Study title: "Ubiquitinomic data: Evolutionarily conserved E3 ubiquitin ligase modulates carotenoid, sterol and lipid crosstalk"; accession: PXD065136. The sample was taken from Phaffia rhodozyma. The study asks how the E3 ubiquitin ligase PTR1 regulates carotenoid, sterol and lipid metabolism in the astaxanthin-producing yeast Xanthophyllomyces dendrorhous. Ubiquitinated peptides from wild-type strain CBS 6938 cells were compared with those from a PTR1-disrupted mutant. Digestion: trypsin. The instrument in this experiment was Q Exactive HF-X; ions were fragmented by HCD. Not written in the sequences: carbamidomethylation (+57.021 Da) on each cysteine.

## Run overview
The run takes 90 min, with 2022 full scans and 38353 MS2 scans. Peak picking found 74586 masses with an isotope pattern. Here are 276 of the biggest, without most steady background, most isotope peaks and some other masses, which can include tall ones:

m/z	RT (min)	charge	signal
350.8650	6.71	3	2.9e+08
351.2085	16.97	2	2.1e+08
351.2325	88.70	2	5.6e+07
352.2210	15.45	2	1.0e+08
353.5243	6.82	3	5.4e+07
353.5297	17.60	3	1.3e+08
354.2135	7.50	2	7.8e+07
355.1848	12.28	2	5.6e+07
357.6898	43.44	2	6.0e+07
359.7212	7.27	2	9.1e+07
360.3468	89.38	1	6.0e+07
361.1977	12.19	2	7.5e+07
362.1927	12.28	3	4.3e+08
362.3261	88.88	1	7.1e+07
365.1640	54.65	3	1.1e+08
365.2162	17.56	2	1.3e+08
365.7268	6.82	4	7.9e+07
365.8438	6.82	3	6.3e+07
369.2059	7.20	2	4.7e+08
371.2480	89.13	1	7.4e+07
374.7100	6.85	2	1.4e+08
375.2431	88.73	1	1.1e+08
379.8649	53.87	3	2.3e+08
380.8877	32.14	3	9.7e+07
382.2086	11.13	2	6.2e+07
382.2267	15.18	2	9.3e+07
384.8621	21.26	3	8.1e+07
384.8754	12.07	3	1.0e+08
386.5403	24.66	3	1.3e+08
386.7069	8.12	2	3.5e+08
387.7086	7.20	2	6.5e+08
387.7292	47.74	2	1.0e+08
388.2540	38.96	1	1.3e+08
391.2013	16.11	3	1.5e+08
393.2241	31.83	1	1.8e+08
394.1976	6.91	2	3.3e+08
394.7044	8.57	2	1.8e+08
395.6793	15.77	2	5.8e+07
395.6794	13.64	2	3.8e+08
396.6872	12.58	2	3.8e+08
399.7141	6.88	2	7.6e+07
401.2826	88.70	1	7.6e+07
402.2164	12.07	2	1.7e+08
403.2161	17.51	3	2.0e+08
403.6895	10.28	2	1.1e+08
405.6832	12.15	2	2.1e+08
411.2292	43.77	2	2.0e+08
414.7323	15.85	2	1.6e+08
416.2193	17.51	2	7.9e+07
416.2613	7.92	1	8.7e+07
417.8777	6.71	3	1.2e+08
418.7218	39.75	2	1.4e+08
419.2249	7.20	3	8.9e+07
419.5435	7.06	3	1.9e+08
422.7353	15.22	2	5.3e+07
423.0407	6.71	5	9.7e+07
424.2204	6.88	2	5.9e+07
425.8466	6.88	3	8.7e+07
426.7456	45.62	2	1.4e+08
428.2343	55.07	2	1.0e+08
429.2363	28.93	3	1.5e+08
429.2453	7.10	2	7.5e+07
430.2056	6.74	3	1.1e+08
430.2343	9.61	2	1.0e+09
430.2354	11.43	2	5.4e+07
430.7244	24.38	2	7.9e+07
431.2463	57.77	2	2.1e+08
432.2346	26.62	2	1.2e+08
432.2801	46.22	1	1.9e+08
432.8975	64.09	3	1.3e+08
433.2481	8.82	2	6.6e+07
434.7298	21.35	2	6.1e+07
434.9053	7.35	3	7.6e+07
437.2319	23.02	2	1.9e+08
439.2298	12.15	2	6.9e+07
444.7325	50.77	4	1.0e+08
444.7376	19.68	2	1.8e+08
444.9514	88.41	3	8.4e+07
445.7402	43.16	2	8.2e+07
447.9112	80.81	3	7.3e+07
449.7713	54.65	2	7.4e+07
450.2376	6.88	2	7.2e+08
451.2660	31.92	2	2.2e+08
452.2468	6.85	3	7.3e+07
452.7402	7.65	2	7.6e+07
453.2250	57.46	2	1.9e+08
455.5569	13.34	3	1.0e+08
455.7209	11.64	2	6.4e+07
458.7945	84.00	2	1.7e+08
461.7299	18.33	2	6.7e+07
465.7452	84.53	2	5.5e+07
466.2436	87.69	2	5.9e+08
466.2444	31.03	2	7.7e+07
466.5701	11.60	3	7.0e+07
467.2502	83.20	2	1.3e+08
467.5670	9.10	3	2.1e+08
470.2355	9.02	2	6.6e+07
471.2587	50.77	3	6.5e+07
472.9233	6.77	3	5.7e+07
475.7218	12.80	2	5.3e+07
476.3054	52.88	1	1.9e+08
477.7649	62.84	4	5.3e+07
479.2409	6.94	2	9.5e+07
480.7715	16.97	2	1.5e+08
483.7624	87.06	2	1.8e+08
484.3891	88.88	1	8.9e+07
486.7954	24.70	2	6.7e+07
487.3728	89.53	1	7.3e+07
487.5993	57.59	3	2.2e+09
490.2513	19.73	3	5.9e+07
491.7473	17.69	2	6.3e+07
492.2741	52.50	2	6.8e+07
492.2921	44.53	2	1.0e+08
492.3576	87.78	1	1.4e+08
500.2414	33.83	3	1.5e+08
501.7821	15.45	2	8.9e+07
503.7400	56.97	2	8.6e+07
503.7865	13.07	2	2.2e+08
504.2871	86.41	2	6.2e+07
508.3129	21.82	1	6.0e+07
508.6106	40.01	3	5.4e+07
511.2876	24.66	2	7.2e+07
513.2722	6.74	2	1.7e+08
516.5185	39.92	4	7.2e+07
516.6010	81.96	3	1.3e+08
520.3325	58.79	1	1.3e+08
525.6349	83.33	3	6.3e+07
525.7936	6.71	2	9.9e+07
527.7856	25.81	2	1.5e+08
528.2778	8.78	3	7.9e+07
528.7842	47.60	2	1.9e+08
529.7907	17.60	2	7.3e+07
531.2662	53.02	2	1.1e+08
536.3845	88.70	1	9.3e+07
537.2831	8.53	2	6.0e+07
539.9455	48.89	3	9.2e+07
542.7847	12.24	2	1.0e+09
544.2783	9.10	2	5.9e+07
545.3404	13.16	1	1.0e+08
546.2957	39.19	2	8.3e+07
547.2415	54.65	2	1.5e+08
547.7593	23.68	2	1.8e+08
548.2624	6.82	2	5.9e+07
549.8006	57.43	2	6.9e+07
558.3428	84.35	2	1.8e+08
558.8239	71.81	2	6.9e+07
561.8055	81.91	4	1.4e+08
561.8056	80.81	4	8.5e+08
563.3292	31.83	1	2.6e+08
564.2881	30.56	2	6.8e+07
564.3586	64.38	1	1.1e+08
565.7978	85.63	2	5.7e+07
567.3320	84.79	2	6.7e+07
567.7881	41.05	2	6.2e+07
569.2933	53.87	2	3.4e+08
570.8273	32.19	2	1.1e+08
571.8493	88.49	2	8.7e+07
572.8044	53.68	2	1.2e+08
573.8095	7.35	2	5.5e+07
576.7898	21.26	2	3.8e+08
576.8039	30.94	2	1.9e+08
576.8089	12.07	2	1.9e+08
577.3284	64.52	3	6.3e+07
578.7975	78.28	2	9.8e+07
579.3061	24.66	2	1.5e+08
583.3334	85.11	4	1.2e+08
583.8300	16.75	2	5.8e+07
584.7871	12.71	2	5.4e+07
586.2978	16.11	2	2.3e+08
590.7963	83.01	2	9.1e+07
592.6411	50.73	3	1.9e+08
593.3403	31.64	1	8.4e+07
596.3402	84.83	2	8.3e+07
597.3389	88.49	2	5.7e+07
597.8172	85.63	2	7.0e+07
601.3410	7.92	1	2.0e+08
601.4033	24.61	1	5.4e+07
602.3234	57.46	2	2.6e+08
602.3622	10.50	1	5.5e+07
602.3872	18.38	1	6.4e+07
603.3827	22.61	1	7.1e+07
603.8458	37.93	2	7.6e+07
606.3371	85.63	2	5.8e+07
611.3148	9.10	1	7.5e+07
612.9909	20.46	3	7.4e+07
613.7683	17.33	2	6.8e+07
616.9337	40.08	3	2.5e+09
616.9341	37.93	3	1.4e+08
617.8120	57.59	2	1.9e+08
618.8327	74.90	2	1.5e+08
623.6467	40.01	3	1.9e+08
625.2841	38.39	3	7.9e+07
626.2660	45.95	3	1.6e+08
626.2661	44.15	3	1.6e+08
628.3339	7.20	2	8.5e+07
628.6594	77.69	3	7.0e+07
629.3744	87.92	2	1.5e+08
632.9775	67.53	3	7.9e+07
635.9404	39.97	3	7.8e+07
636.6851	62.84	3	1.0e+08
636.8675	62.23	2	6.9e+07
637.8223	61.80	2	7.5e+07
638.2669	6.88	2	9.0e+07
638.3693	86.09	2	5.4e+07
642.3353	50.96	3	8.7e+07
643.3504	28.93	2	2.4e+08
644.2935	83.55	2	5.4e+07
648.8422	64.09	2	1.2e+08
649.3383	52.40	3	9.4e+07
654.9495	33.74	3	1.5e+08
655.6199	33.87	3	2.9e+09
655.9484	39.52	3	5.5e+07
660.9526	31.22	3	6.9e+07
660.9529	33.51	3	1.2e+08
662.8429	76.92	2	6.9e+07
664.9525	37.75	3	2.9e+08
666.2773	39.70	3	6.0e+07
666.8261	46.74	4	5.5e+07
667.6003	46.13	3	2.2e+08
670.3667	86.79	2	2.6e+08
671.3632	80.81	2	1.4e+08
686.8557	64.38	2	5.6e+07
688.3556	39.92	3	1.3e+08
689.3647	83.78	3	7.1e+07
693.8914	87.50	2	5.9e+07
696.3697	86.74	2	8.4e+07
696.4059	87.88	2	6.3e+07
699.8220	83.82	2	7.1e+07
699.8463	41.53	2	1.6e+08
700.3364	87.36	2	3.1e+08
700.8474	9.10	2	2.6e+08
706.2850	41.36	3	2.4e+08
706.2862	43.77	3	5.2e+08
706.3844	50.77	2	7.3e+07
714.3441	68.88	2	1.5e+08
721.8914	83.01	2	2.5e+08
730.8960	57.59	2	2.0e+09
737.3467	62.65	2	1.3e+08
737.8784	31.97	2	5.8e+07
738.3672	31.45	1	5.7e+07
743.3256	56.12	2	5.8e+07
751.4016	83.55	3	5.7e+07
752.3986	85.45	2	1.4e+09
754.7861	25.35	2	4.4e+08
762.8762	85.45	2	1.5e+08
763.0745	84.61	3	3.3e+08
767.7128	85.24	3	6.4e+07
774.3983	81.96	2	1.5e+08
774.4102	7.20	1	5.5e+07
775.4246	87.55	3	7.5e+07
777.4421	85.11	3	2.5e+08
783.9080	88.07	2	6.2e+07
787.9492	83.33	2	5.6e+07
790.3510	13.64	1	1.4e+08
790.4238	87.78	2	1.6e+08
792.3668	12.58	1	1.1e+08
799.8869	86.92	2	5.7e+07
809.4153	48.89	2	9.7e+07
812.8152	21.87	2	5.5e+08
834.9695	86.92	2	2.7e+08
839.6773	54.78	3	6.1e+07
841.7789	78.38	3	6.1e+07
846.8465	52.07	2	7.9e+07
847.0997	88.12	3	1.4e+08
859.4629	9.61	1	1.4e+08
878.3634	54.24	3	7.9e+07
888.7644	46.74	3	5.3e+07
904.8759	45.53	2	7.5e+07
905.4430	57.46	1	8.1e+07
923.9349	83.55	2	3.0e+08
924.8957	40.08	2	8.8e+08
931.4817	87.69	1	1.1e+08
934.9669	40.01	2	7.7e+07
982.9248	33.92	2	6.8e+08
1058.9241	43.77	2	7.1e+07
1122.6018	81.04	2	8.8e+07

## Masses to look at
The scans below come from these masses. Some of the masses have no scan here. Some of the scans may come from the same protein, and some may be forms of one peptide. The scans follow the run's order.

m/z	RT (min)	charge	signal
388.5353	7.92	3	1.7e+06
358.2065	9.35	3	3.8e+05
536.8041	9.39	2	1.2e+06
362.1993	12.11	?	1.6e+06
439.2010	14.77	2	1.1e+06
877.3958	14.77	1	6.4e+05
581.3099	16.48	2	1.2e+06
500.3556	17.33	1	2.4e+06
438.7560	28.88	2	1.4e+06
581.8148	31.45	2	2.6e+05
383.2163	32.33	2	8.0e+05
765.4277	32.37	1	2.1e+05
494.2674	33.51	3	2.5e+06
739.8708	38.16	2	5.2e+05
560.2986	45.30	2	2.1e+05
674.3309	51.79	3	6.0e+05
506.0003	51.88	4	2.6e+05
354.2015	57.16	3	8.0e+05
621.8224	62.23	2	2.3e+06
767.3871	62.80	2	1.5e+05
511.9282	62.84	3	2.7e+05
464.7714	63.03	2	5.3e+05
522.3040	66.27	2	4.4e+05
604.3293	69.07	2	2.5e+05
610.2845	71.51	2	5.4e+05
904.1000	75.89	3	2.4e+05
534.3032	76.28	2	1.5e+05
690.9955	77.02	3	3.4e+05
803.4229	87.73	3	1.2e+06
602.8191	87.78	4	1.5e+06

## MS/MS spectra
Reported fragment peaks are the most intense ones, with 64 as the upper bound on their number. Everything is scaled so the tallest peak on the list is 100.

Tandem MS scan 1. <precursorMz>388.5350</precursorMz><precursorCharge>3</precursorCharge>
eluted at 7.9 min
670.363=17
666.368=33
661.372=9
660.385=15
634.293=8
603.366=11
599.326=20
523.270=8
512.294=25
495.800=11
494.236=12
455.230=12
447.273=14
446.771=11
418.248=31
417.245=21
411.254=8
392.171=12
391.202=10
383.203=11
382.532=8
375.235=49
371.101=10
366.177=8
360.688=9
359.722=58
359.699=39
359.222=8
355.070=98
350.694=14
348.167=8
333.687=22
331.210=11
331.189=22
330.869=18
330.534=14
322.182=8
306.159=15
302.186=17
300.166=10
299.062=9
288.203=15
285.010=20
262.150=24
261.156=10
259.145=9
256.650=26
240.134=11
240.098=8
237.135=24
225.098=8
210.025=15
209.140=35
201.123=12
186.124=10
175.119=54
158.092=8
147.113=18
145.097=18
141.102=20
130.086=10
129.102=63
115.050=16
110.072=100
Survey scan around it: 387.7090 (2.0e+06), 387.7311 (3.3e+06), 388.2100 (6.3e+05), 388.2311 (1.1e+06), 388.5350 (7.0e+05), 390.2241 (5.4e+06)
What each peak is: y1 +R = 175.119; y2 +S = 262.150; y3 +L = 375.235; y4 +H = 512.294; y4 2+ = 256.650; y5 +S = 599.326; y5 2+ = 300.166; y6 +A = 670.363; b2 +HV = 237.135; b3 +E = 366.177; b4 +Q = 494.236; y1-NH3 = 158.092; y7-NH3 2+ = 391.202; y8-H2O 2+ = 455.230; b3-H2O = 348.167; b6-H2O = 634.293; a2 = 209.140; p-H2O 3+ = 382.532; immonium H = 110.072
Best hit: HVEQASHLSR - 99%
Protein: Ribosomal protein S24/S35, mitochondrial, conserved domain (A0A0F7SPX7, Phaffia rhodozyma)

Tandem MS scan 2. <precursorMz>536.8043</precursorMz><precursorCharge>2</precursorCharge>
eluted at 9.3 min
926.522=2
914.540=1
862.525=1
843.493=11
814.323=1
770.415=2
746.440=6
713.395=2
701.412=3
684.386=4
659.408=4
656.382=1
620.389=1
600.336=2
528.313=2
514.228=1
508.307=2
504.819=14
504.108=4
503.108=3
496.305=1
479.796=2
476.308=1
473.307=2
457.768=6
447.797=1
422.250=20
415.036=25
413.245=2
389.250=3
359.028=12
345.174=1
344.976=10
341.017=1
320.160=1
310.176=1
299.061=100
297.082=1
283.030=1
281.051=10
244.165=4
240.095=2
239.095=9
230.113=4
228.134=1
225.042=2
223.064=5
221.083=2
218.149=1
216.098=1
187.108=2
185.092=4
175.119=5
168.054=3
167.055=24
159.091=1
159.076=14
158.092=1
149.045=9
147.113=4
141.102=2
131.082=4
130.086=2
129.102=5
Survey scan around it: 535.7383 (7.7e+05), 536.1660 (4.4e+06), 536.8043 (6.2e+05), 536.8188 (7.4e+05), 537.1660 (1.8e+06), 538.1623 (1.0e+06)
What each peak is: y1 +K = 147.113; y2 +P = 244.165; y4 +TK = 473.307; y6 +SV = 659.408; y7 +S = 746.440; y8 +P = 843.493; y8 2+ = 422.250; y9 2+ +A = 457.768; b2 +SA = 159.076; b3 +A = 230.113; y1-H2O = 129.102; y1-NH3 = 130.086; y8-H2O 2+ = 413.245; a2 = 131.082; int. PSSVTK = 600.336
Best hit: SAAPSSVTKPK - 99%
Protein: WD40 repeat-containing protein (A0A0F7SQ34, Phaffia rhodozyma)

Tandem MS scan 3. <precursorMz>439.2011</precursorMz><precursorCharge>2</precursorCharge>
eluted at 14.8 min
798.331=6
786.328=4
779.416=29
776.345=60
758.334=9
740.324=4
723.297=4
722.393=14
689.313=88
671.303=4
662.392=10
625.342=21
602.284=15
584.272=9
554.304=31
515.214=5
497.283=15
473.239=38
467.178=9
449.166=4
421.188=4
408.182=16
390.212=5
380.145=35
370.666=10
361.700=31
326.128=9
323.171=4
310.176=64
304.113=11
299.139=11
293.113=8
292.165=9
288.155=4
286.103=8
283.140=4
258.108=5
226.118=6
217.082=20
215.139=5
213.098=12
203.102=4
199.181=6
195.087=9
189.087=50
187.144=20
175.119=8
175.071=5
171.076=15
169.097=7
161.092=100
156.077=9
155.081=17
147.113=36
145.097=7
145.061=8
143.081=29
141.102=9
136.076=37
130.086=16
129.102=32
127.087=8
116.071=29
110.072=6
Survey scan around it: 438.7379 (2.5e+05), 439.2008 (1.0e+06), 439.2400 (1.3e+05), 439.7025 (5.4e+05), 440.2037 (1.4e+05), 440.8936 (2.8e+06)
What each peak is: y1 +K = 147.113; y2 +Y = 310.176; y3 +Y = 473.239; y4 +E = 602.284; y5 +S = 689.313; y6 +S = 776.345; b2 +TS = 189.087; y1-H2O = 129.102; y1-NH3 = 130.086; y2-H2O = 292.165; y4-H2O = 584.272; y5-H2O = 671.303; y6-H2O = 758.334; b2-H2O = 171.076; b3-H2O = 258.108; a2 = 161.092; int. SS = 175.071; int. SE = 217.082; int. SSE-H2O = 286.103; int. EY = 293.113; int. SSE = 304.113; int. SEY = 380.145; int. SSEY = 467.178; immonium Y = 136.076
Best hit: TSSEYYK - 99%
Protein: Predicted alpha/beta hydrolase BEM46 (A0A0F7SWE0, Phaffia rhodozyma)

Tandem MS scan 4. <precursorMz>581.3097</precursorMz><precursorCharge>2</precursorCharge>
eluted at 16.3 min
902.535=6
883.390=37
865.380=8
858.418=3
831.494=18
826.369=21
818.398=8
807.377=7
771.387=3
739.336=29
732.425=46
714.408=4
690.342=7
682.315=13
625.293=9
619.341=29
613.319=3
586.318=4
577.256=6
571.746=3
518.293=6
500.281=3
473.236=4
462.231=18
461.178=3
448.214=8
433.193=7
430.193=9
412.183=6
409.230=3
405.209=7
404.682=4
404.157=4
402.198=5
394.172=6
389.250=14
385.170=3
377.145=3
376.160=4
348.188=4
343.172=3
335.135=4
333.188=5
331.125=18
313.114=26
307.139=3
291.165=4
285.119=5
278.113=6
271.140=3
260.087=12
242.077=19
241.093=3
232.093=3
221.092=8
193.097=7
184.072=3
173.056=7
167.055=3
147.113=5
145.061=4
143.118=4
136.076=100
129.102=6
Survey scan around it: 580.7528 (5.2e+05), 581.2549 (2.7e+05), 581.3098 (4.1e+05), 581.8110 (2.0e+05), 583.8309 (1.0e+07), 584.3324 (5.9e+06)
What each peak is: y1 +K = 147.113; y2 +K[GG] = 389.250; y3 +E = 518.293; y4 +T = 619.341; y5 +I = 732.425; y6 +V = 831.494; y7 +A = 902.535; b2 +DG = 173.056; b3 +S = 260.087; b4 +A = 331.125; b5 +V = 430.193; y1-H2O = 129.102; y3-H2O = 500.281; y5-H2O = 714.408; b3-H2O = 242.077; b4-H2O = 313.114; b5-H2O = 412.183; a2 = 145.061; a3 = 232.093; a5 = 402.198; int. TEK[GG] = 473.236; int. ITEK[GG] = 586.318
Best hit: DGSAVITEK[GG]K - 99%
Protein: Elongation of fatty acids protein (A0A0F7SIB8, Phaffia rhodozyma)
Looks chimeric with: GGYGSGGYGGGGSK [z=2] - b3 = 278.113; y3 = 291.165; b4 = 335.135; y4 = 348.188; y5 = 405.209; y6 = 462.231; y7 = 625.293; y8 = 682.315; y9 = 739.336; y10 = 826.369; y11 = 883.390

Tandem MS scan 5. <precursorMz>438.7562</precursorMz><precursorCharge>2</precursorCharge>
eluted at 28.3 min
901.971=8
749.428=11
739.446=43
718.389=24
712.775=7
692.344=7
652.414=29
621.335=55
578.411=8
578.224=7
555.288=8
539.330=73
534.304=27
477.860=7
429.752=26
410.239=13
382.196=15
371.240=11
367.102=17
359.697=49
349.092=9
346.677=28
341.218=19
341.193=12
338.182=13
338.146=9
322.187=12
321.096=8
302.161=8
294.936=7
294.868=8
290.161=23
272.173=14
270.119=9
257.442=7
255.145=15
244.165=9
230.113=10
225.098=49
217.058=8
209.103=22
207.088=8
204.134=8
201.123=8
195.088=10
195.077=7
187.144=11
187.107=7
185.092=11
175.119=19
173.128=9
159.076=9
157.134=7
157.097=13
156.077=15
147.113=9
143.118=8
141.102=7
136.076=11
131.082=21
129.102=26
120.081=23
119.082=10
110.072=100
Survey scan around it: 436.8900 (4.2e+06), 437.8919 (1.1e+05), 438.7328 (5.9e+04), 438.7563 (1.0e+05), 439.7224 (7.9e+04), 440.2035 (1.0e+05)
What each peak is: y1 +R = 175.119; y2 +P = 272.173; y3 +V = 371.240; y5 +PA = 539.330; y6 +L = 652.414; y7 +S = 739.446; b2 +HS = 225.098; b3 +L = 338.182; y2-NH3 = 255.145; b2-H2O = 207.088; p-H2O 2+ = 429.752; immonium H = 110.072
Best hit: HSLPAVPR - 99%
Protein: Ribosomal protein S24/S35, mitochondrial, conserved domain (A0A0F7SPX7, Phaffia rhodozyma)

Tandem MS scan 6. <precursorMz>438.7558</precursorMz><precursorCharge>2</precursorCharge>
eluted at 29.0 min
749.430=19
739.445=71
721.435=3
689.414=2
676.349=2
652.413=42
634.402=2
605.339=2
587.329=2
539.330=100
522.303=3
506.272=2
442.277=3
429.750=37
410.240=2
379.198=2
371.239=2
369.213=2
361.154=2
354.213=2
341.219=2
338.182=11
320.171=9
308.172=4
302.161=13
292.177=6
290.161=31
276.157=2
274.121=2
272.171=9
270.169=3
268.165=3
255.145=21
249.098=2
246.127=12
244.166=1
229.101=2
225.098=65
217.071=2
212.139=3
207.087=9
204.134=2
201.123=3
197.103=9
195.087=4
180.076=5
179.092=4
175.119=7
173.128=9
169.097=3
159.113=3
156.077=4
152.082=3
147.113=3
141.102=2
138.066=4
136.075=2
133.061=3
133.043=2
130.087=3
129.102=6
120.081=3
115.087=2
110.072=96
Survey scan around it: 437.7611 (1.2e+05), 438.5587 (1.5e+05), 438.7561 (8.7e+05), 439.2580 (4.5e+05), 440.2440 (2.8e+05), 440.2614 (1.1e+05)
The same precursor as scan 5. Shared peaks include that scan's b2, b3, y1, y2, y3, y5, y6 and y7.
What each peak is: y1 +R = 175.119; y2 +P = 272.171; y3 +V = 371.239; y4 +A = 442.277; y5 +P = 539.330; y5 2+ = 270.169; y6 +L = 652.413; y7 +S = 739.445; b2 +HS = 225.098; b3 +L = 338.182; b5 +PA = 506.272; b6 +V = 605.339; y2-NH3 = 255.145; y3-NH3 = 354.213; y5-NH3 = 522.303; y7-H2O = 721.435; b2-H2O = 207.087; b3-H2O = 320.171; b6-H2O = 587.329; a2 = 197.103; p-H2O 2+ = 429.750; int. PA-CO = 141.102; int. PA = 169.097; int. SL-CO = 173.128; int. SL = 201.123; int. PAV = 268.165; int. SLPA = 369.213; immonium H = 110.072
Best hit: HSLPAVPR - 99%
Protein: Ribosomal protein S24/S35, mitochondrial, conserved domain (A0A0F7SPX7, Phaffia rhodozyma)

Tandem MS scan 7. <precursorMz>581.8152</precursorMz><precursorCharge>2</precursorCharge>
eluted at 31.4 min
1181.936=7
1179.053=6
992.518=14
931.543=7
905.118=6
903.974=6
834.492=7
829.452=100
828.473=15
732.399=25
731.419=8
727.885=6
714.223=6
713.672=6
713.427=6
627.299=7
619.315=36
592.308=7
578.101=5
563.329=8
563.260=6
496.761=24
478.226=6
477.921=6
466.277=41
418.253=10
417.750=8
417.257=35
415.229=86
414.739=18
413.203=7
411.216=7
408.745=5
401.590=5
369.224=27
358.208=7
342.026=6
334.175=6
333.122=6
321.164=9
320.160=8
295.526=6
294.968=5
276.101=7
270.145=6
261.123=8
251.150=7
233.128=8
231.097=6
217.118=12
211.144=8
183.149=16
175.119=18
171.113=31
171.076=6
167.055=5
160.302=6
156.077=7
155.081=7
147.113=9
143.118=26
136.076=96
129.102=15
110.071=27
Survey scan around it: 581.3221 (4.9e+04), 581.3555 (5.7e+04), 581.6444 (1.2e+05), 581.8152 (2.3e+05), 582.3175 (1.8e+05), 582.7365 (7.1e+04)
What each peak is: y1 +R = 175.119; y2 +K[GG] = 417.257; y4 +SD = 619.315; y5 +L = 732.399; y6 +P = 829.452; y6 2+ = 415.229; y7 +Y = 992.518; y7 2+ = 496.761; b2 +AV = 171.113; b3 +Y = 334.175; a2 = 143.118; int. PL-CO = 183.149; int. PL = 211.144; int. YP-CO = 233.128; int. YP = 261.123; int. PLSD = 413.203; immonium Y = 136.076
Best hit: AVYPLSDK[GG]R - 99%
Protein: Methionine aminopeptidase (A0A0F7STT0, Phaffia rhodozyma)

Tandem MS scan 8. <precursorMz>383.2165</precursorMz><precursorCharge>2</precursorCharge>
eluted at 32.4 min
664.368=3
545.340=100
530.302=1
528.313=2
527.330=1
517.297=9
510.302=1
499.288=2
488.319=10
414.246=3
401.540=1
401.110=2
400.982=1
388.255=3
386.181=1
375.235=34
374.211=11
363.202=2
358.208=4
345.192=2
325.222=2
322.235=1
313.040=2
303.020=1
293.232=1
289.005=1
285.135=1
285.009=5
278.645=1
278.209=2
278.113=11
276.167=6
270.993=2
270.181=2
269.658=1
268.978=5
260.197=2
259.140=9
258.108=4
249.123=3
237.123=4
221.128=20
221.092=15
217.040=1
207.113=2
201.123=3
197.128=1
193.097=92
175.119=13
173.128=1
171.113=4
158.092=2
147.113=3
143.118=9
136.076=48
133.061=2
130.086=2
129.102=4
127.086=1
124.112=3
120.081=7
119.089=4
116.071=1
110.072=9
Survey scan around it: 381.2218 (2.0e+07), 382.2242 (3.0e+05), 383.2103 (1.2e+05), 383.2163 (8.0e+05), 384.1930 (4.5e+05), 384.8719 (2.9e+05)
What each peak is: y1 +R = 175.119; y2 +T = 276.167; y3 +V = 375.235; y4 +I = 488.319; y5 +G = 545.340; b2 +GY = 221.092; b3 +G = 278.113; y1-NH3 = 158.092; y2-NH3 = 259.140; y3-NH3 = 358.208; y5-H2O = 527.330; y5-NH3 = 528.313; a2 = 193.097; p-H2O 2+ = 374.211; int. GI-CO = 143.118; int. GI = 171.113; int. VT-CO = 173.128; int. VT = 201.123; int. GIV = 270.181; immonium Y = 136.076
Best hit: GYGIVTR - 98%
Protein: Methionine aminopeptidase (A0A0F7STT0, Phaffia rhodozyma)

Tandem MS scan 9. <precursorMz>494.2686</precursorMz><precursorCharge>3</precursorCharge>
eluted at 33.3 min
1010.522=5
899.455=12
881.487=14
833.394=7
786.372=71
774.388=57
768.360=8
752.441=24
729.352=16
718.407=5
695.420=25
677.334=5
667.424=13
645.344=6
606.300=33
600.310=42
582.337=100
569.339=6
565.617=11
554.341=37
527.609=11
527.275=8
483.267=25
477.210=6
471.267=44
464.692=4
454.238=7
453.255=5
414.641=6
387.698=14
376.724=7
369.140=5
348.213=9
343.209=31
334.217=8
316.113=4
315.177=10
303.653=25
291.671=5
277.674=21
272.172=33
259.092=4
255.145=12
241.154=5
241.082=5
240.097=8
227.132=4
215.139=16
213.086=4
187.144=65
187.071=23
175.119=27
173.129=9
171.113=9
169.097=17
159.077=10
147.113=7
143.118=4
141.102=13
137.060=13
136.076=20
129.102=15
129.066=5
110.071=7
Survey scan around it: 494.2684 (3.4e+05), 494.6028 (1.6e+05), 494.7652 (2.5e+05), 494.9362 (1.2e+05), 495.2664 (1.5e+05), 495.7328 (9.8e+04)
What each peak is: y1 +R = 175.119; y2 +P = 272.172; y3 +A = 343.209; y4 +Q = 471.267; y5 +E = 600.310; y6 +E = 729.352; y7 +G = 786.372; y8 +L = 899.455; b2 +TG = 159.077; b3 +R = 315.177; b5 +PA = 483.267; b6 +V = 582.337; b6 2+ = 291.671; b7 +L = 695.420; b7 2+ = 348.213; b8 +G = 752.441; b8 2+ = 376.724; b9 +E = 881.487; b10 +E = 1010.522; y2-NH3 = 255.145; y4-H2O = 453.255; y4-NH3 = 454.238; y7-H2O = 768.360; a6 = 554.341; a7 = 667.424; int. PA-CO = 141.102; int. AV-CO = 143.118; int. PA = 169.097; int. AV = 171.113; int. GE = 187.071; int. EE-H2O = 241.082; int. EE = 259.092; int. GEE = 316.113
Best hit: TGRPAVLGEEQAPR - 99%
Protein: Ribosomal protein S24/S35, mitochondrial, conserved domain (A0A0F7SPX7, Phaffia rhodozyma)

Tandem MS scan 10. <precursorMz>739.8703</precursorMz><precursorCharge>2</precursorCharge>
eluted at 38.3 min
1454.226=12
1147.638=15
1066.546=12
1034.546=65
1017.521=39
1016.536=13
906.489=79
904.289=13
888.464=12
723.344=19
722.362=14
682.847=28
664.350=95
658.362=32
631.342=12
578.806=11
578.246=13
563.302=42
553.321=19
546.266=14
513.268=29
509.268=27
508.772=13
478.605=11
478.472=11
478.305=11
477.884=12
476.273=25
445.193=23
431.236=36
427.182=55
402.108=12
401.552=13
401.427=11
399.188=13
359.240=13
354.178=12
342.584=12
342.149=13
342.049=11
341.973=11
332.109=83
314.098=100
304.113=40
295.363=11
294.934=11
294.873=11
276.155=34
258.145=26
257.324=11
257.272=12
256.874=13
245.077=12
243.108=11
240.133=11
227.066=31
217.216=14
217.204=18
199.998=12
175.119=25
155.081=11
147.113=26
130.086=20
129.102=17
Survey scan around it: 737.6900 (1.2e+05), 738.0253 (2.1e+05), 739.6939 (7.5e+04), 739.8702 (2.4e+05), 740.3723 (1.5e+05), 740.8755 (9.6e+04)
What each peak is: y1 +K = 147.113; y2 +E = 276.155; y4 +SI = 476.273; y5 +S = 563.302; y6 +T = 664.350; y7 +K[GG] = 906.489; y8 +Q = 1034.546; y9 +L = 1147.638; b2 +[Acetyl]-SD = 245.077; b3 +S = 332.109; b4 +L = 445.193; y1-H2O = 129.102; y1-NH3 = 130.086; y2-H2O = 258.145; y8-H2O = 1016.536; y8-NH3 = 1017.521; y8-H2O 2+ = 508.772; y8-NH3 2+ = 509.268; b2-H2O = 227.066; b3-H2O = 314.098; b4-H2O = 427.182; b6-H2O 2+ = 399.188; a3 = 304.113
Best hit: [Acetyl]-SDSLQK[GG]TSSIEK - 99%
Protein: Permease of the major facilitator superfamily (A0A0F7SM23, Phaffia rhodozyma)

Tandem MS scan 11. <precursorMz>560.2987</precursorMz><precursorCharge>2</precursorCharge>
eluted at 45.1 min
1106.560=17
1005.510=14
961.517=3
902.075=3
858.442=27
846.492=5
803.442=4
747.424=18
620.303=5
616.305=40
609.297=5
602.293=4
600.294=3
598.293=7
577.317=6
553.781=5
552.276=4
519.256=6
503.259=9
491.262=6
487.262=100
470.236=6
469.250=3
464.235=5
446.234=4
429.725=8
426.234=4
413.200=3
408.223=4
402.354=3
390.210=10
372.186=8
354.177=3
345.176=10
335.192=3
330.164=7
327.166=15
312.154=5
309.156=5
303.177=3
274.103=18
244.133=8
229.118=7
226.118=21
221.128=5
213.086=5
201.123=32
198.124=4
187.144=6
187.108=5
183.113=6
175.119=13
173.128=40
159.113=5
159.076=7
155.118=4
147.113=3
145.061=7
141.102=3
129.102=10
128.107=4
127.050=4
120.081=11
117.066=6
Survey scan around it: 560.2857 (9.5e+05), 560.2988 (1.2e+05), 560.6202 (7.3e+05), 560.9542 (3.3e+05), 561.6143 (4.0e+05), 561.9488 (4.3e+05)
What each peak is: y1 +K = 147.113; y3 +ST = 335.192; y4 +E = 464.235; y5 +L = 577.317; y7 +GI = 747.424; y8 +V = 846.492; y9 +D = 961.517; b2 +TG = 159.076; b3 +D = 274.103; y1-H2O = 129.102
Best hit: TGDVGILESTK - 90%
Protein: Predicted alpha/beta hydrolase BEM46 (A0A0F7SWE0, Phaffia rhodozyma)

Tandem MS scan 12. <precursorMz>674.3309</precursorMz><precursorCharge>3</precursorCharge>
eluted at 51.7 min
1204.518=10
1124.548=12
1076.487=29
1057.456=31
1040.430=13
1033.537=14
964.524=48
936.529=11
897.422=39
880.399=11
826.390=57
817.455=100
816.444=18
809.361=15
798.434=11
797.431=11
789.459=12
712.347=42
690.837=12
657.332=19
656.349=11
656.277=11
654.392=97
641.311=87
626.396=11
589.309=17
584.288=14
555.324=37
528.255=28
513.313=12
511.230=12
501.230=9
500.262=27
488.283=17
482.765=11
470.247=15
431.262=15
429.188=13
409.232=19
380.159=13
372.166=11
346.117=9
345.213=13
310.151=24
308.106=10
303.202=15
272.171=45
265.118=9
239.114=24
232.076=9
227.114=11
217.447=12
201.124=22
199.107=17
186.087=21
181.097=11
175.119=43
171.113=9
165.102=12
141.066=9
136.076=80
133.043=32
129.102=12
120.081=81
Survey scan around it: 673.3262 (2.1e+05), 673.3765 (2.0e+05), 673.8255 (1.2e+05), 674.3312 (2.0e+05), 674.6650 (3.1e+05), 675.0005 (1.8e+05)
What each peak is: y1 +R = 175.119; y4 +TGH = 470.247; y5 +N = 584.288; y6 +G = 641.311; y7 +A = 712.347; y8 +N = 826.390; y9 +A = 897.422; y10 +C = 1057.456; y11 +F = 1204.518; b5 = 555.324; b6 +V = 654.392; b7 +Y = 817.455; b7 2+ = 409.232; b8 +F = 964.524; b8 2+ = 482.765; b9 +C = 1124.548; b12 2+ +ANA = 690.837; y8-NH3 = 809.361; y9-NH3 = 880.399; y10-NH3 = 1040.430; b2-NH3 = 227.114; a6 = 626.396; a7 = 789.459; a8 = 936.529; int. PT-CO = 171.113; int. PT-H2O = 181.097; int. AN = 186.087; int. PT = 199.107; int. CA = 232.076; int. FC = 308.106; int. CAN = 346.117; immonium F = 120.081; immonium C(cam) = 133.043; immonium Y = 136.076
Best hit: SRPTIVYFCANAGNTGHR - 99%
Protein: Predicted alpha/beta hydrolase BEM46 (A0A0F7SWE0, Phaffia rhodozyma)

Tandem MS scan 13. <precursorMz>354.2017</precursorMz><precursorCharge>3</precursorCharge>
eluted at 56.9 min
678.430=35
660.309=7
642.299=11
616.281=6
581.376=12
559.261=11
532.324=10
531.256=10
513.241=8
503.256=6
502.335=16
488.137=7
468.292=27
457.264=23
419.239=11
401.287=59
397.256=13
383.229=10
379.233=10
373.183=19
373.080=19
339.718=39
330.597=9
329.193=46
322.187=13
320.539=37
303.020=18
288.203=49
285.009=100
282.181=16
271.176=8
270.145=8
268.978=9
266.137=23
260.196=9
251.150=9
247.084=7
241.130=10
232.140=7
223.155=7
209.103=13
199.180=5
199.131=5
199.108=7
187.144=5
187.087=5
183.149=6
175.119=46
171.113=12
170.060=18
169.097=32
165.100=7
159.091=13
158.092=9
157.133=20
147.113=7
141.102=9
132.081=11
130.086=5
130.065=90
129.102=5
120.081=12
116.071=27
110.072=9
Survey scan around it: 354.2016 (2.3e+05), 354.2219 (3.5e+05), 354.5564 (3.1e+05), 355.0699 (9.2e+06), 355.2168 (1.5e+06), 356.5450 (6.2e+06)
What each peak is: y1 +R = 175.119; y2 +L = 288.203; y3 +L = 401.287; y4 +T = 502.335; b3 +TRD = 373.183; b4 +W = 559.261; b5 +T = 660.309; y1-NH3 = 158.092; y2-NH3 = 271.176; b2-NH3 = 241.130; b5-H2O = 642.299; immonium W = 159.091
Best hit: TRDWTLLR - 99%
Protein: WD40 repeat-containing protein (A0A0F7SQ34, Phaffia rhodozyma)
Looks chimeric with: TPALPLAHIK [z=3] - y1 = 147.113; b2 = 199.108; y2 = 260.196; b3 = 270.145; b4 = 383.229; y3 = 397.256; y4 = 468.292; y5 = 581.376; y6 = 678.430

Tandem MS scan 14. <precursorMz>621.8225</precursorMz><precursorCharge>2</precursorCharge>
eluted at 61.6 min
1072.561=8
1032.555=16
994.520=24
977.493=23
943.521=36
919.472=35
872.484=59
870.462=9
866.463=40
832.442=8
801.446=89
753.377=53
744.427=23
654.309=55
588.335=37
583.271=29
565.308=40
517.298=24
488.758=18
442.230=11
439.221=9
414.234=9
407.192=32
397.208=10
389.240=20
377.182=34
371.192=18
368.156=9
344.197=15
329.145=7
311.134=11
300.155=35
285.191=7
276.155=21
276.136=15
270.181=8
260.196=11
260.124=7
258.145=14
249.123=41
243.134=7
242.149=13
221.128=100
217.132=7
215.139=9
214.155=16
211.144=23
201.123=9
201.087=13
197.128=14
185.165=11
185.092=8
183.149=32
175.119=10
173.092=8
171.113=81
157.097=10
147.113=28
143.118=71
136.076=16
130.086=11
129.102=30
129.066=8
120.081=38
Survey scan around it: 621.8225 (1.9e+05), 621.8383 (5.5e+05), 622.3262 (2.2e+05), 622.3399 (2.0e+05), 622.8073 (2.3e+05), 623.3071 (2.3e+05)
What each peak is: y1 +K = 147.113; y2 +E = 276.155; y3 +Y = 439.221; y5 +GS = 583.271; y6 +A = 654.309; y7 +V = 753.377; y8 +I = 866.463; y9 +Q = 994.520; b2 +TF = 249.123; b3 +Q = 377.182; y1-H2O = 129.102; y1-NH3 = 130.086; y2-H2O = 258.145; y9-NH3 = 977.493; y9-H2O 2+ = 488.758; a2 = 221.128; immonium F = 120.081; immonium Y = 136.076
Best hit: TFQIVAGSYEK - 99%
Protein: WD40 repeat-containing protein (A0A0F7SQ34, Phaffia rhodozyma)
Looks chimeric with: GLEAAGGVAGALEK [z=2] - b2 = 171.113; b3 = 300.155; b4 = 371.192; y3 = 389.240; b5 = 442.230; y5 = 517.298; y6 = 588.335; y8 = 744.427; y9 = 801.446; y10 = 872.484; y11 = 943.521; y12 = 1072.561

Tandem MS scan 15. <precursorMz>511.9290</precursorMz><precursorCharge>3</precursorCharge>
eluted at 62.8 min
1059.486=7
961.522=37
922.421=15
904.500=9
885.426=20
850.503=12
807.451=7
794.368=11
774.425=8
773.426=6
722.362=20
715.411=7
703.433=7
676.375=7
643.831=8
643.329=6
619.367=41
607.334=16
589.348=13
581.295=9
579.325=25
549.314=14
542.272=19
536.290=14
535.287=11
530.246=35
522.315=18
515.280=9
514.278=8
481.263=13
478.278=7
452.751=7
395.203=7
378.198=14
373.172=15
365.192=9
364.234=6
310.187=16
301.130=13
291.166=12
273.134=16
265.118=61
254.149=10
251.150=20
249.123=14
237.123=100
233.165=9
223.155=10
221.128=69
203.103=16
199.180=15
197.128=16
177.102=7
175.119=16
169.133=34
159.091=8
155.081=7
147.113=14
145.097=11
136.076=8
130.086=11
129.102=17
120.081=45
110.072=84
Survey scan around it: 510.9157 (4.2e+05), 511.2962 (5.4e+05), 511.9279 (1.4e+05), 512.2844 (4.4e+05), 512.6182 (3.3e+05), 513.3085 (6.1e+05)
What each peak is: y1 +K = 147.113; y3 +SG = 291.166; y4 +S = 378.198; y7 +TWE = 794.368; y8 +Q = 922.421; y9 +H = 1059.486; y9 2+ = 530.246; y11 2+ +LI = 643.329; b2 +TF = 249.123; y1-H2O = 129.102; y1-NH3 = 130.086; a2 = 221.128; int. LIH = 364.234; immonium H = 110.072; immonium F = 120.081; immonium W = 159.091; y11 2+ 13C = 643.831
Best hit: TFLIHQTWESSGK - 95%
Protein: Predicted alpha/beta hydrolase BEM46 (A0A0F7SWE0, Phaffia rhodozyma)

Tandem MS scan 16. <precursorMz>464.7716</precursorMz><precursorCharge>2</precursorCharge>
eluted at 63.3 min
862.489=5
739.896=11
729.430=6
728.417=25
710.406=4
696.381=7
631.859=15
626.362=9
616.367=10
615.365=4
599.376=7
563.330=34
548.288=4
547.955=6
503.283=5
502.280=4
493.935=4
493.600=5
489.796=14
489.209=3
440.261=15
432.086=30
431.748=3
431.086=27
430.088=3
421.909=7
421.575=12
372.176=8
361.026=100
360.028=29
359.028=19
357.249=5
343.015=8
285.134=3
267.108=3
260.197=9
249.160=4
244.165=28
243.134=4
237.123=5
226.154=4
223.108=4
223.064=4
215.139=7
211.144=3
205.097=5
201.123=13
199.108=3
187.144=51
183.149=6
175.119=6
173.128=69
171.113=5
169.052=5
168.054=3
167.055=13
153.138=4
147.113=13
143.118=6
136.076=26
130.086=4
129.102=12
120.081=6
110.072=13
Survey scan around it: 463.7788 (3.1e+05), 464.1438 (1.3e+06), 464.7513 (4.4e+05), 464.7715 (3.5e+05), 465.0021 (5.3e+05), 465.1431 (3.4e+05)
What each peak is: y1 +K = 147.113; y2 +P = 244.165; y3 +L = 357.249; y5 +LE = 599.376; y6 +E = 728.417; b2 +TV = 201.123; y1-H2O = 129.102; y1-NH3 = 130.086; y2-H2O = 226.154; y6-H2O = 710.406; a2 = 173.128; int. ELE = 372.176
Best hit: TVELELPK - 99%
Protein: Ribosomal protein S24/S35, mitochondrial, conserved domain (A0A0F7SPX7, Phaffia rhodozyma)

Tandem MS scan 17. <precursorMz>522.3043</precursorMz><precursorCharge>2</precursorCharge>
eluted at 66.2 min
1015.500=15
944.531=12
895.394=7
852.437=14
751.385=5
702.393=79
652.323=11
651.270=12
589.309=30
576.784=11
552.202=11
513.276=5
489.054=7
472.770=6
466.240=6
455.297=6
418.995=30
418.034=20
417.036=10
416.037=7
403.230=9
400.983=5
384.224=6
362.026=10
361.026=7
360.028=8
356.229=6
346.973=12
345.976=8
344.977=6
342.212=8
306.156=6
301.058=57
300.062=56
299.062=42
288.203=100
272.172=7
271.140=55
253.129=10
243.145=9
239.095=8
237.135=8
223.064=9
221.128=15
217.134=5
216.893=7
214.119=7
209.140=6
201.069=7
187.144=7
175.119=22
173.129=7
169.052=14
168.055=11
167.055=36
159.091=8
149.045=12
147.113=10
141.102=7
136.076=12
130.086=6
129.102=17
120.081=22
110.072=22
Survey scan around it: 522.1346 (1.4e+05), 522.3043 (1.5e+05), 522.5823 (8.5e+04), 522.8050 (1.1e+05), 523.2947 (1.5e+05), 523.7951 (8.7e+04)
What each peak is: y1 +R = 175.119; y2 +L = 288.203; y3 +D = 403.230; y4 +W = 589.309; y5 +I = 702.393; y6 +K[GG] = 944.531; y6 2+ = 472.770; b2 +VK[GG] = 342.212; b3 +I = 455.297; immonium W = 159.091
Best hit: VK[GG]IWDLR - 60%; or VK[GG]LWDLR - 40%
Protein: WD40 repeat-containing protein (A0A0F7SQ34, Phaffia rhodozyma)

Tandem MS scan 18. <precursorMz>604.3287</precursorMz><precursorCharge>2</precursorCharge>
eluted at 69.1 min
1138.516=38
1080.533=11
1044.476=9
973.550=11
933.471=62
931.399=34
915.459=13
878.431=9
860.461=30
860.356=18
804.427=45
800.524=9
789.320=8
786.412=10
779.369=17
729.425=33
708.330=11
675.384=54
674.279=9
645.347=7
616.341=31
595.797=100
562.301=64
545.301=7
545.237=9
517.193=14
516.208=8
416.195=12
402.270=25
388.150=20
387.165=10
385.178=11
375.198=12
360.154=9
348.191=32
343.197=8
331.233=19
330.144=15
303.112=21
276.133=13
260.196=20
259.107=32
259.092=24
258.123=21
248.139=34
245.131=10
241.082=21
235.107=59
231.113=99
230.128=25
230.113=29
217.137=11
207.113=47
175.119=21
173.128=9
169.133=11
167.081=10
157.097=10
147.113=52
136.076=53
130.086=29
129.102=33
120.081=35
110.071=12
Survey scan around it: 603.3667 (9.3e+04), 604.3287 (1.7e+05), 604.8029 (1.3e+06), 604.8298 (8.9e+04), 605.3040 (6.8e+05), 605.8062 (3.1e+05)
What each peak is: y1 +K = 147.113; y5 = 545.301; y6 +A = 616.341; y7 +L = 729.425; y8 +M = 860.461; y9 +L = 973.550; b2 +AY = 235.107; b3 +L = 348.191; y1-H2O = 129.102; y1-NH3 = 130.086; y3-NH3 = 343.197; b6-H2O = 645.347; a2 = 207.113; immonium Y = 136.076
Best hit: AYLMLANANVK - 99%
Protein: Predicted alpha/beta hydrolase BEM46 (A0A0F7SWE0, Phaffia rhodozyma)
Looks chimeric with: QFEELCAAIK [z=2] - y2 = 260.196; b2 = 276.133; y3 = 331.233; y4 = 402.270; y5 = 562.301; y6 = 675.384; y7 = 804.427; y8 = 933.471; y9 = 1080.533

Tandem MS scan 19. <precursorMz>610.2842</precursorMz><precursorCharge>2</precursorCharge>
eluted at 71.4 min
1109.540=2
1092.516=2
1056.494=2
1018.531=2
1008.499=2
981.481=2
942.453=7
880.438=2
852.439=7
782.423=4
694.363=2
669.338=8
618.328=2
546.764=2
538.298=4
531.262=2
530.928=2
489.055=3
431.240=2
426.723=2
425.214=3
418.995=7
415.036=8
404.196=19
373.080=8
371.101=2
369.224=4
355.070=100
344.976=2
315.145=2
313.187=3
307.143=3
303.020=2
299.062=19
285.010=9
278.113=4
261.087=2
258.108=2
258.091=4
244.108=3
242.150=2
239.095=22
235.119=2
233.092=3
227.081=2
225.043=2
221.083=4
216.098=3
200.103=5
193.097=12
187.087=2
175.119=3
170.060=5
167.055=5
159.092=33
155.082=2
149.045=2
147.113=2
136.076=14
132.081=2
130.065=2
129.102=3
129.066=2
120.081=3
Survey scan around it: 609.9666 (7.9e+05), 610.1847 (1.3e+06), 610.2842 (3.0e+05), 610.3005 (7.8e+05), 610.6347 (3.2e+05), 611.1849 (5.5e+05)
What each peak is: y1 +R = 175.119; y3 +SY = 425.214; y4 +L = 538.298; y5 +M = 669.338; y6 +L = 782.423; y7 +C = 942.453; y8 +N = 1056.494; b2 +YN = 278.113; b2-NH3 = 261.087; immonium Y = 136.076
Best hit: YNCLMLSYR - 90%
Protein: Predicted alpha/beta hydrolase BEM46 (A0A0F7SWE0, Phaffia rhodozyma)
Looks chimeric with: GYWGAALQEPHTIPCK [z=3] - y1 = 147.113; y2 = 307.143; y3 = 404.196; y5 = 618.328; y7 = 852.439; y8 = 981.481; y9 = 1109.540

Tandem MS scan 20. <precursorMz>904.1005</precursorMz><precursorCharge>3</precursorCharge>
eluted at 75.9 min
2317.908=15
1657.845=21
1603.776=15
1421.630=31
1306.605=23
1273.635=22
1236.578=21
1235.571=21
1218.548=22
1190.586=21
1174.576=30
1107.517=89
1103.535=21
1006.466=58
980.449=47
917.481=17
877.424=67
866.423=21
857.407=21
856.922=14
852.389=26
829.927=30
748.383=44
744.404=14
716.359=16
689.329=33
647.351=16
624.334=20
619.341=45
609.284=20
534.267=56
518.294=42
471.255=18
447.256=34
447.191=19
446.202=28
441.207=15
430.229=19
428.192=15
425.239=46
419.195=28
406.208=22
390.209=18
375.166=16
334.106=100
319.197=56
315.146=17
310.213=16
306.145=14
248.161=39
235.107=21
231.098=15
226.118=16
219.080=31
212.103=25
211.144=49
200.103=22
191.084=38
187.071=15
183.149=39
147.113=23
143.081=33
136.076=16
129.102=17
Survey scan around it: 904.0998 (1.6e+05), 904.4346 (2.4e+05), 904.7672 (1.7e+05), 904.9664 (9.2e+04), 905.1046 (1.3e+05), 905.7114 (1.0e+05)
What each peak is: y1 +K = 147.113; y2 +T = 248.161; y3 +A = 319.197; y4 +Q = 447.256; y5 +A = 518.294; y6 +T = 619.341; y7 +E = 748.383; y8 +E = 877.424; y9 +E = 1006.466; y10 +T = 1107.517; y11 +Q = 1235.571; y12 +A = 1306.605; y13 +D = 1421.630; b2 +SM = 219.080; b3 +D = 334.106; b4 +I = 447.191; b5 +K[GG] = 689.329; b6 +Y = 852.389; b8 +GA = 980.449; b10 +PI = 1190.586; b14 = 1603.776; y1-H2O = 129.102; y4-NH3 = 430.229; y11-NH3 = 1218.548; y11-H2O 2+ = 609.284; y16-H2O 2+ = 856.922; y16-NH3 2+ = 857.407; b7-H2O 2+ = 446.202; a2 = 191.084; a4 = 419.195; int. PI-CO = 183.149; int. DA = 187.071; int. AQ = 200.103; int. PI = 211.144; int. GAP = 226.118; int. TE = 231.098; int. PIV = 310.213; int. K[GG]Y = 406.208; int. PIVD = 425.239; int. DIK[GG] = 471.255; int. K[GG]YGA = 534.267; int. PIVDAQ = 624.334; immonium Y = 136.076; y11 13C = 1236.578
Best hit: SMDIK[GG]YGAPIVDAQTEEETAQATK - 99%
Protein: Permease of the major facilitator superfamily (A0A0F7SM23, Phaffia rhodozyma)

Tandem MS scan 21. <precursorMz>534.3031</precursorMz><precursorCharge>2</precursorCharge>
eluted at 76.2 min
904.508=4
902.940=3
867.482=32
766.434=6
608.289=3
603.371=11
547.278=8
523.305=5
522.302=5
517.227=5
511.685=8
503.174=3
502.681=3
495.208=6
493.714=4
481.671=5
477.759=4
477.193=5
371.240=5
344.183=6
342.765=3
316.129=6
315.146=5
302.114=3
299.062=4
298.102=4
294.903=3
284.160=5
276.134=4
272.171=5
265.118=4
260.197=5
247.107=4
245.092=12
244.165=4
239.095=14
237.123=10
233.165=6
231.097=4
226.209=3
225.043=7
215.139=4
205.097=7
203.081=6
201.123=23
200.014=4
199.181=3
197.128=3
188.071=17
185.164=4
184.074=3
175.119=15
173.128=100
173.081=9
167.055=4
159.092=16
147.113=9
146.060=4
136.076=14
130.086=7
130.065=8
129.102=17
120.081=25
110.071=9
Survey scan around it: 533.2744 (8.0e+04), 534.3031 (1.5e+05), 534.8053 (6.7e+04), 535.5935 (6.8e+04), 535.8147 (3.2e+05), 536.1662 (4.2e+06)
What each peak is: y1 +K = 147.113; y2 +L = 260.197; y5 +TEL = 603.371; y6 +Y = 766.434; y7 +T = 867.482; b2 +SI = 201.123; y1-H2O = 129.102; y1-NH3 = 130.086; b3-H2O = 284.160; a2 = 173.128; int. TEL = 344.183; int. TYTE = 495.208; immonium Y = 136.076
Best hit: SITYTELLK - 98%
Protein: Predicted alpha/beta hydrolase BEM46 (A0A0F7SWE0, Phaffia rhodozyma)

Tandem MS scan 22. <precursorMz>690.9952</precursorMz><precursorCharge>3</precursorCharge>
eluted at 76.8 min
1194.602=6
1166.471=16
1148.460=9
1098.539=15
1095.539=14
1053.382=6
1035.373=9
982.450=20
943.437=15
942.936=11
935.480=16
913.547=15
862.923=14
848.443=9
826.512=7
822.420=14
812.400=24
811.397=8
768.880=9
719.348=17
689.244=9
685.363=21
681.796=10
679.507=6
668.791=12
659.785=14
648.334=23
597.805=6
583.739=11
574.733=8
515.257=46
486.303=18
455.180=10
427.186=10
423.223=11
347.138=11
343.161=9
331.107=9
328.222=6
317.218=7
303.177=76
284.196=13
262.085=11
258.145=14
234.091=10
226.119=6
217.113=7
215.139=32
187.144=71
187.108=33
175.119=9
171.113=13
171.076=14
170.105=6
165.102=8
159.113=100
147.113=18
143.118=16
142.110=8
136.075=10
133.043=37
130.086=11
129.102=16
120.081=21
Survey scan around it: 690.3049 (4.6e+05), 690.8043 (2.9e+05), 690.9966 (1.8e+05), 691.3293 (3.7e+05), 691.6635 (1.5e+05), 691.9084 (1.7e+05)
What each peak is: y1 +R = 175.119; y2 +Q = 303.177; y4 +PD = 515.257; y6 +GI = 685.363; y7 +H = 822.420; y8 +C = 982.450; y9 +I = 1095.539; y10 +V = 1194.602; y10 2+ = 597.805; y12 2+ +NE = 719.348; y13 2+ +V = 768.880; y14 2+ +S = 812.400; y15 2+ +T = 862.923; y16 2+ +C = 942.936; b2 +SV = 187.108; b3 +C = 347.138; a2 = 159.113; int. GI-CO = 143.118; int. GI = 171.113; int. CT-CO = 234.091; int. CT = 262.085; int. VNE = 343.161; immonium C(cam) = 133.043; y16 2+ 13C = 943.437
Best hit: SVCTSVNEVICHGIPDQR - 99%
Protein: Methionine aminopeptidase (A0A0F7STT0, Phaffia rhodozyma)

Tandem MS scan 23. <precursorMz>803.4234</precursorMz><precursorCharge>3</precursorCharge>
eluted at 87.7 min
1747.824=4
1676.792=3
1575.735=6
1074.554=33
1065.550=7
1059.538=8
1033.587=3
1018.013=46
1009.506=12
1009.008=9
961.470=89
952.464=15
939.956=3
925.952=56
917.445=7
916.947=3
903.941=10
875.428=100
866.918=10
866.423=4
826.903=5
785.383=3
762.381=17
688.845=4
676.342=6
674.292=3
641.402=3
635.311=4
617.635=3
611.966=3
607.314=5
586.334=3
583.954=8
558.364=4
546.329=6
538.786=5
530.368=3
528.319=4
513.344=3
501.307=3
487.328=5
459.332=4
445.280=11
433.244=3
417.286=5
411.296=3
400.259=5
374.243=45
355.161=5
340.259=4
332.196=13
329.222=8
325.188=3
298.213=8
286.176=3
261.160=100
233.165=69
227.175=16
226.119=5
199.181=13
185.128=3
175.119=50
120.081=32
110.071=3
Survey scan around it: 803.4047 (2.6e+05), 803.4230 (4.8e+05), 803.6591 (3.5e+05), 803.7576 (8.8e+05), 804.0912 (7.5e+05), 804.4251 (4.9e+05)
What each peak is: y1 +R = 175.119; y6 = 676.342; y9 2+ +PFR = 538.786; y10 2+ +H = 607.314; y11 2+ +Y = 688.845; y12 2+ +F = 762.381; y13 2+ +E = 826.903; y14 2+ +P = 875.428; y15 2+ +T = 925.952; y16 2+ +A = 961.470; y17 2+ +L = 1018.013; y18 2+ +L = 1074.554; b2 +FL = 261.160; b3 +L = 374.243; b4 +L = 487.328; b5 +A = 558.364; y9-NH3 = 1059.538; y14-H2O 2+ = 866.423; y14-NH3 2+ = 866.918; y15-H2O 2+ = 916.947; y15-NH3 2+ = 917.445; y16-H2O 2+ = 952.464; y17-H2O 2+ = 1009.008; y17-NH3 2+ = 1009.506; y18-H2O 2+ = 1065.550; b6-H2O = 641.402; a2 = 233.165; a4 = 459.332; a5 = 530.368; int. LA = 185.128; int. LL-CO = 199.181; int. LL = 227.175; int. LAT = 286.176; int. LLA = 298.213; int. LLL = 340.259; int. LLLA = 411.296; int. PEFYH = 674.292; immonium H = 110.071; immonium F = 120.081
Best hit: FLLLATPEFYHPFRPAAFDR - 99%
Protein: Ribosomal protein S24/S35, mitochondrial, conserved domain (A0A0F7SPX7, Phaffia rhodozyma)

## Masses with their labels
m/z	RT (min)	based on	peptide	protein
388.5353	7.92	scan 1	HVEQASHLSR	Ribosomal protein S24/S35, mitochondrial, conserved domain (A0A0F7SPX7)
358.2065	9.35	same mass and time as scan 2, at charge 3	SAAPSSVTKPK	WD40 repeat-containing protein (A0A0F7SQ34)
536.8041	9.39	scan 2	SAAPSSVTKPK	WD40 repeat-containing protein (A0A0F7SQ34)
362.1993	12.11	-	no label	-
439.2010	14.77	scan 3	TSSEYYK	Predicted alpha/beta hydrolase BEM46 (A0A0F7SWE0)
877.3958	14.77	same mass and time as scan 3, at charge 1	TSSEYYK	Predicted alpha/beta hydrolase BEM46 (A0A0F7SWE0)
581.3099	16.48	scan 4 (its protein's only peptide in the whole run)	DGSAVITEK[GG]K	Elongation of fatty acids protein (A0A0F7SIB8) (rests on one peptide)
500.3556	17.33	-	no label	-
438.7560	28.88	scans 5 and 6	HSLPAVPR	Ribosomal protein S24/S35, mitochondrial, conserved domain (A0A0F7SPX7)
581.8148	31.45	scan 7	AVYPLSDK[GG]R	Methionine aminopeptidase (A0A0F7STT0)
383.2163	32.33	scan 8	GYGIVTR	Methionine aminopeptidase (A0A0F7STT0)
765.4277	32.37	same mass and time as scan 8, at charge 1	GYGIVTR	Methionine aminopeptidase (A0A0F7STT0)
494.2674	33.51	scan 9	TGRPAVLGEEQAPR	Ribosomal protein S24/S35, mitochondrial, conserved domain (A0A0F7SPX7)
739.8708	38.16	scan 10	[Acetyl]-SDSLQK[GG]TSSIEK	Permease of the major facilitator superfamily (A0A0F7SM23)
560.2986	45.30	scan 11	TGDVGILESTK	Predicted alpha/beta hydrolase BEM46 (A0A0F7SWE0)
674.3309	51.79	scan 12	SRPTIVYFCANAGNTGHR	Predicted alpha/beta hydrolase BEM46 (A0A0F7SWE0)
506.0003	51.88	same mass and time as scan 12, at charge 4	SRPTIVYFCANAGNTGHR	Predicted alpha/beta hydrolase BEM46 (A0A0F7SWE0)
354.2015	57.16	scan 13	TRDWTLLR	WD40 repeat-containing protein (A0A0F7SQ34)
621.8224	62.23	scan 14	TFQIVAGSYEK	WD40 repeat-containing protein (A0A0F7SQ34)
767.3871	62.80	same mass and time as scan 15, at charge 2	TFLIHQTWESSGK	Predicted alpha/beta hydrolase BEM46 (A0A0F7SWE0)
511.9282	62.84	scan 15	TFLIHQTWESSGK	Predicted alpha/beta hydrolase BEM46 (A0A0F7SWE0)
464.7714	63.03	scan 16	TVELELPK	Ribosomal protein S24/S35, mitochondrial, conserved domain (A0A0F7SPX7)
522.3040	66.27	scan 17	VK[GG]IWDLR (I or L uncertain)	WD40 repeat-containing protein (A0A0F7SQ34)
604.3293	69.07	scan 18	AYLMLANANVK	Predicted alpha/beta hydrolase BEM46 (A0A0F7SWE0)
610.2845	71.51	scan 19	YNCLMLSYR	Predicted alpha/beta hydrolase BEM46 (A0A0F7SWE0)
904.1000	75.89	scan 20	SMDIK[GG]YGAPIVDAQTEEETAQATK	Permease of the major facilitator superfamily (A0A0F7SM23)
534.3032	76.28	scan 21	SITYTELLK	Predicted alpha/beta hydrolase BEM46 (A0A0F7SWE0)
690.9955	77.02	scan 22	SVCTSVNEVICHGIPDQR	Methionine aminopeptidase (A0A0F7STT0)
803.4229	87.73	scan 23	FLLLATPEFYHPFRPAAFDR	Ribosomal protein S24/S35, mitochondrial, conserved domain (A0A0F7SPX7)
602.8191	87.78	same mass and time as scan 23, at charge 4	FLLLATPEFYHPFRPAAFDR	Ribosomal protein S24/S35, mitochondrial, conserved domain (A0A0F7SPX7)

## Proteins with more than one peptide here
- Scans 1, 5, 6, 9, 16 and 23: 5 peptides of Ribosomal protein S24/S35, mitochondrial, conserved domain (A0A0F7SPX7, Phaffia rhodozyma). These scans cover residues 84-91, 147-166 and 185-216 of its 354 residues.
- Scans 2, 13, 14 and 17: 4 peptides of WD40 repeat-containing protein (A0A0F7SQ34, Phaffia rhodozyma). These scans cover residues 78-88, 144-154, 214-220 and 260-267 of its 558 residues.
- Scans 3, 11, 12, 15, 18, 19 and 21: 7 peptides of Predicted alpha/beta hydrolase BEM46 (A0A0F7SWE0, Phaffia rhodozyma). These scans cover residues 75-110, 123-131, 217-229, 330-338 and 715-725 of its 852 residues.
- Scans 7, 8 and 22: 3 peptides of Methionine aminopeptidase (A0A0F7STT0, Phaffia rhodozyma). These scans cover residues 80-88, 194-211 and 286-292 of its 389 residues.
- Scans 10 and 20: 2 peptides of Permease of the major facilitator superfamily (A0A0F7SM23, Phaffia rhodozyma). These scans cover residues 2-13 and 485-508 of its 529 residues.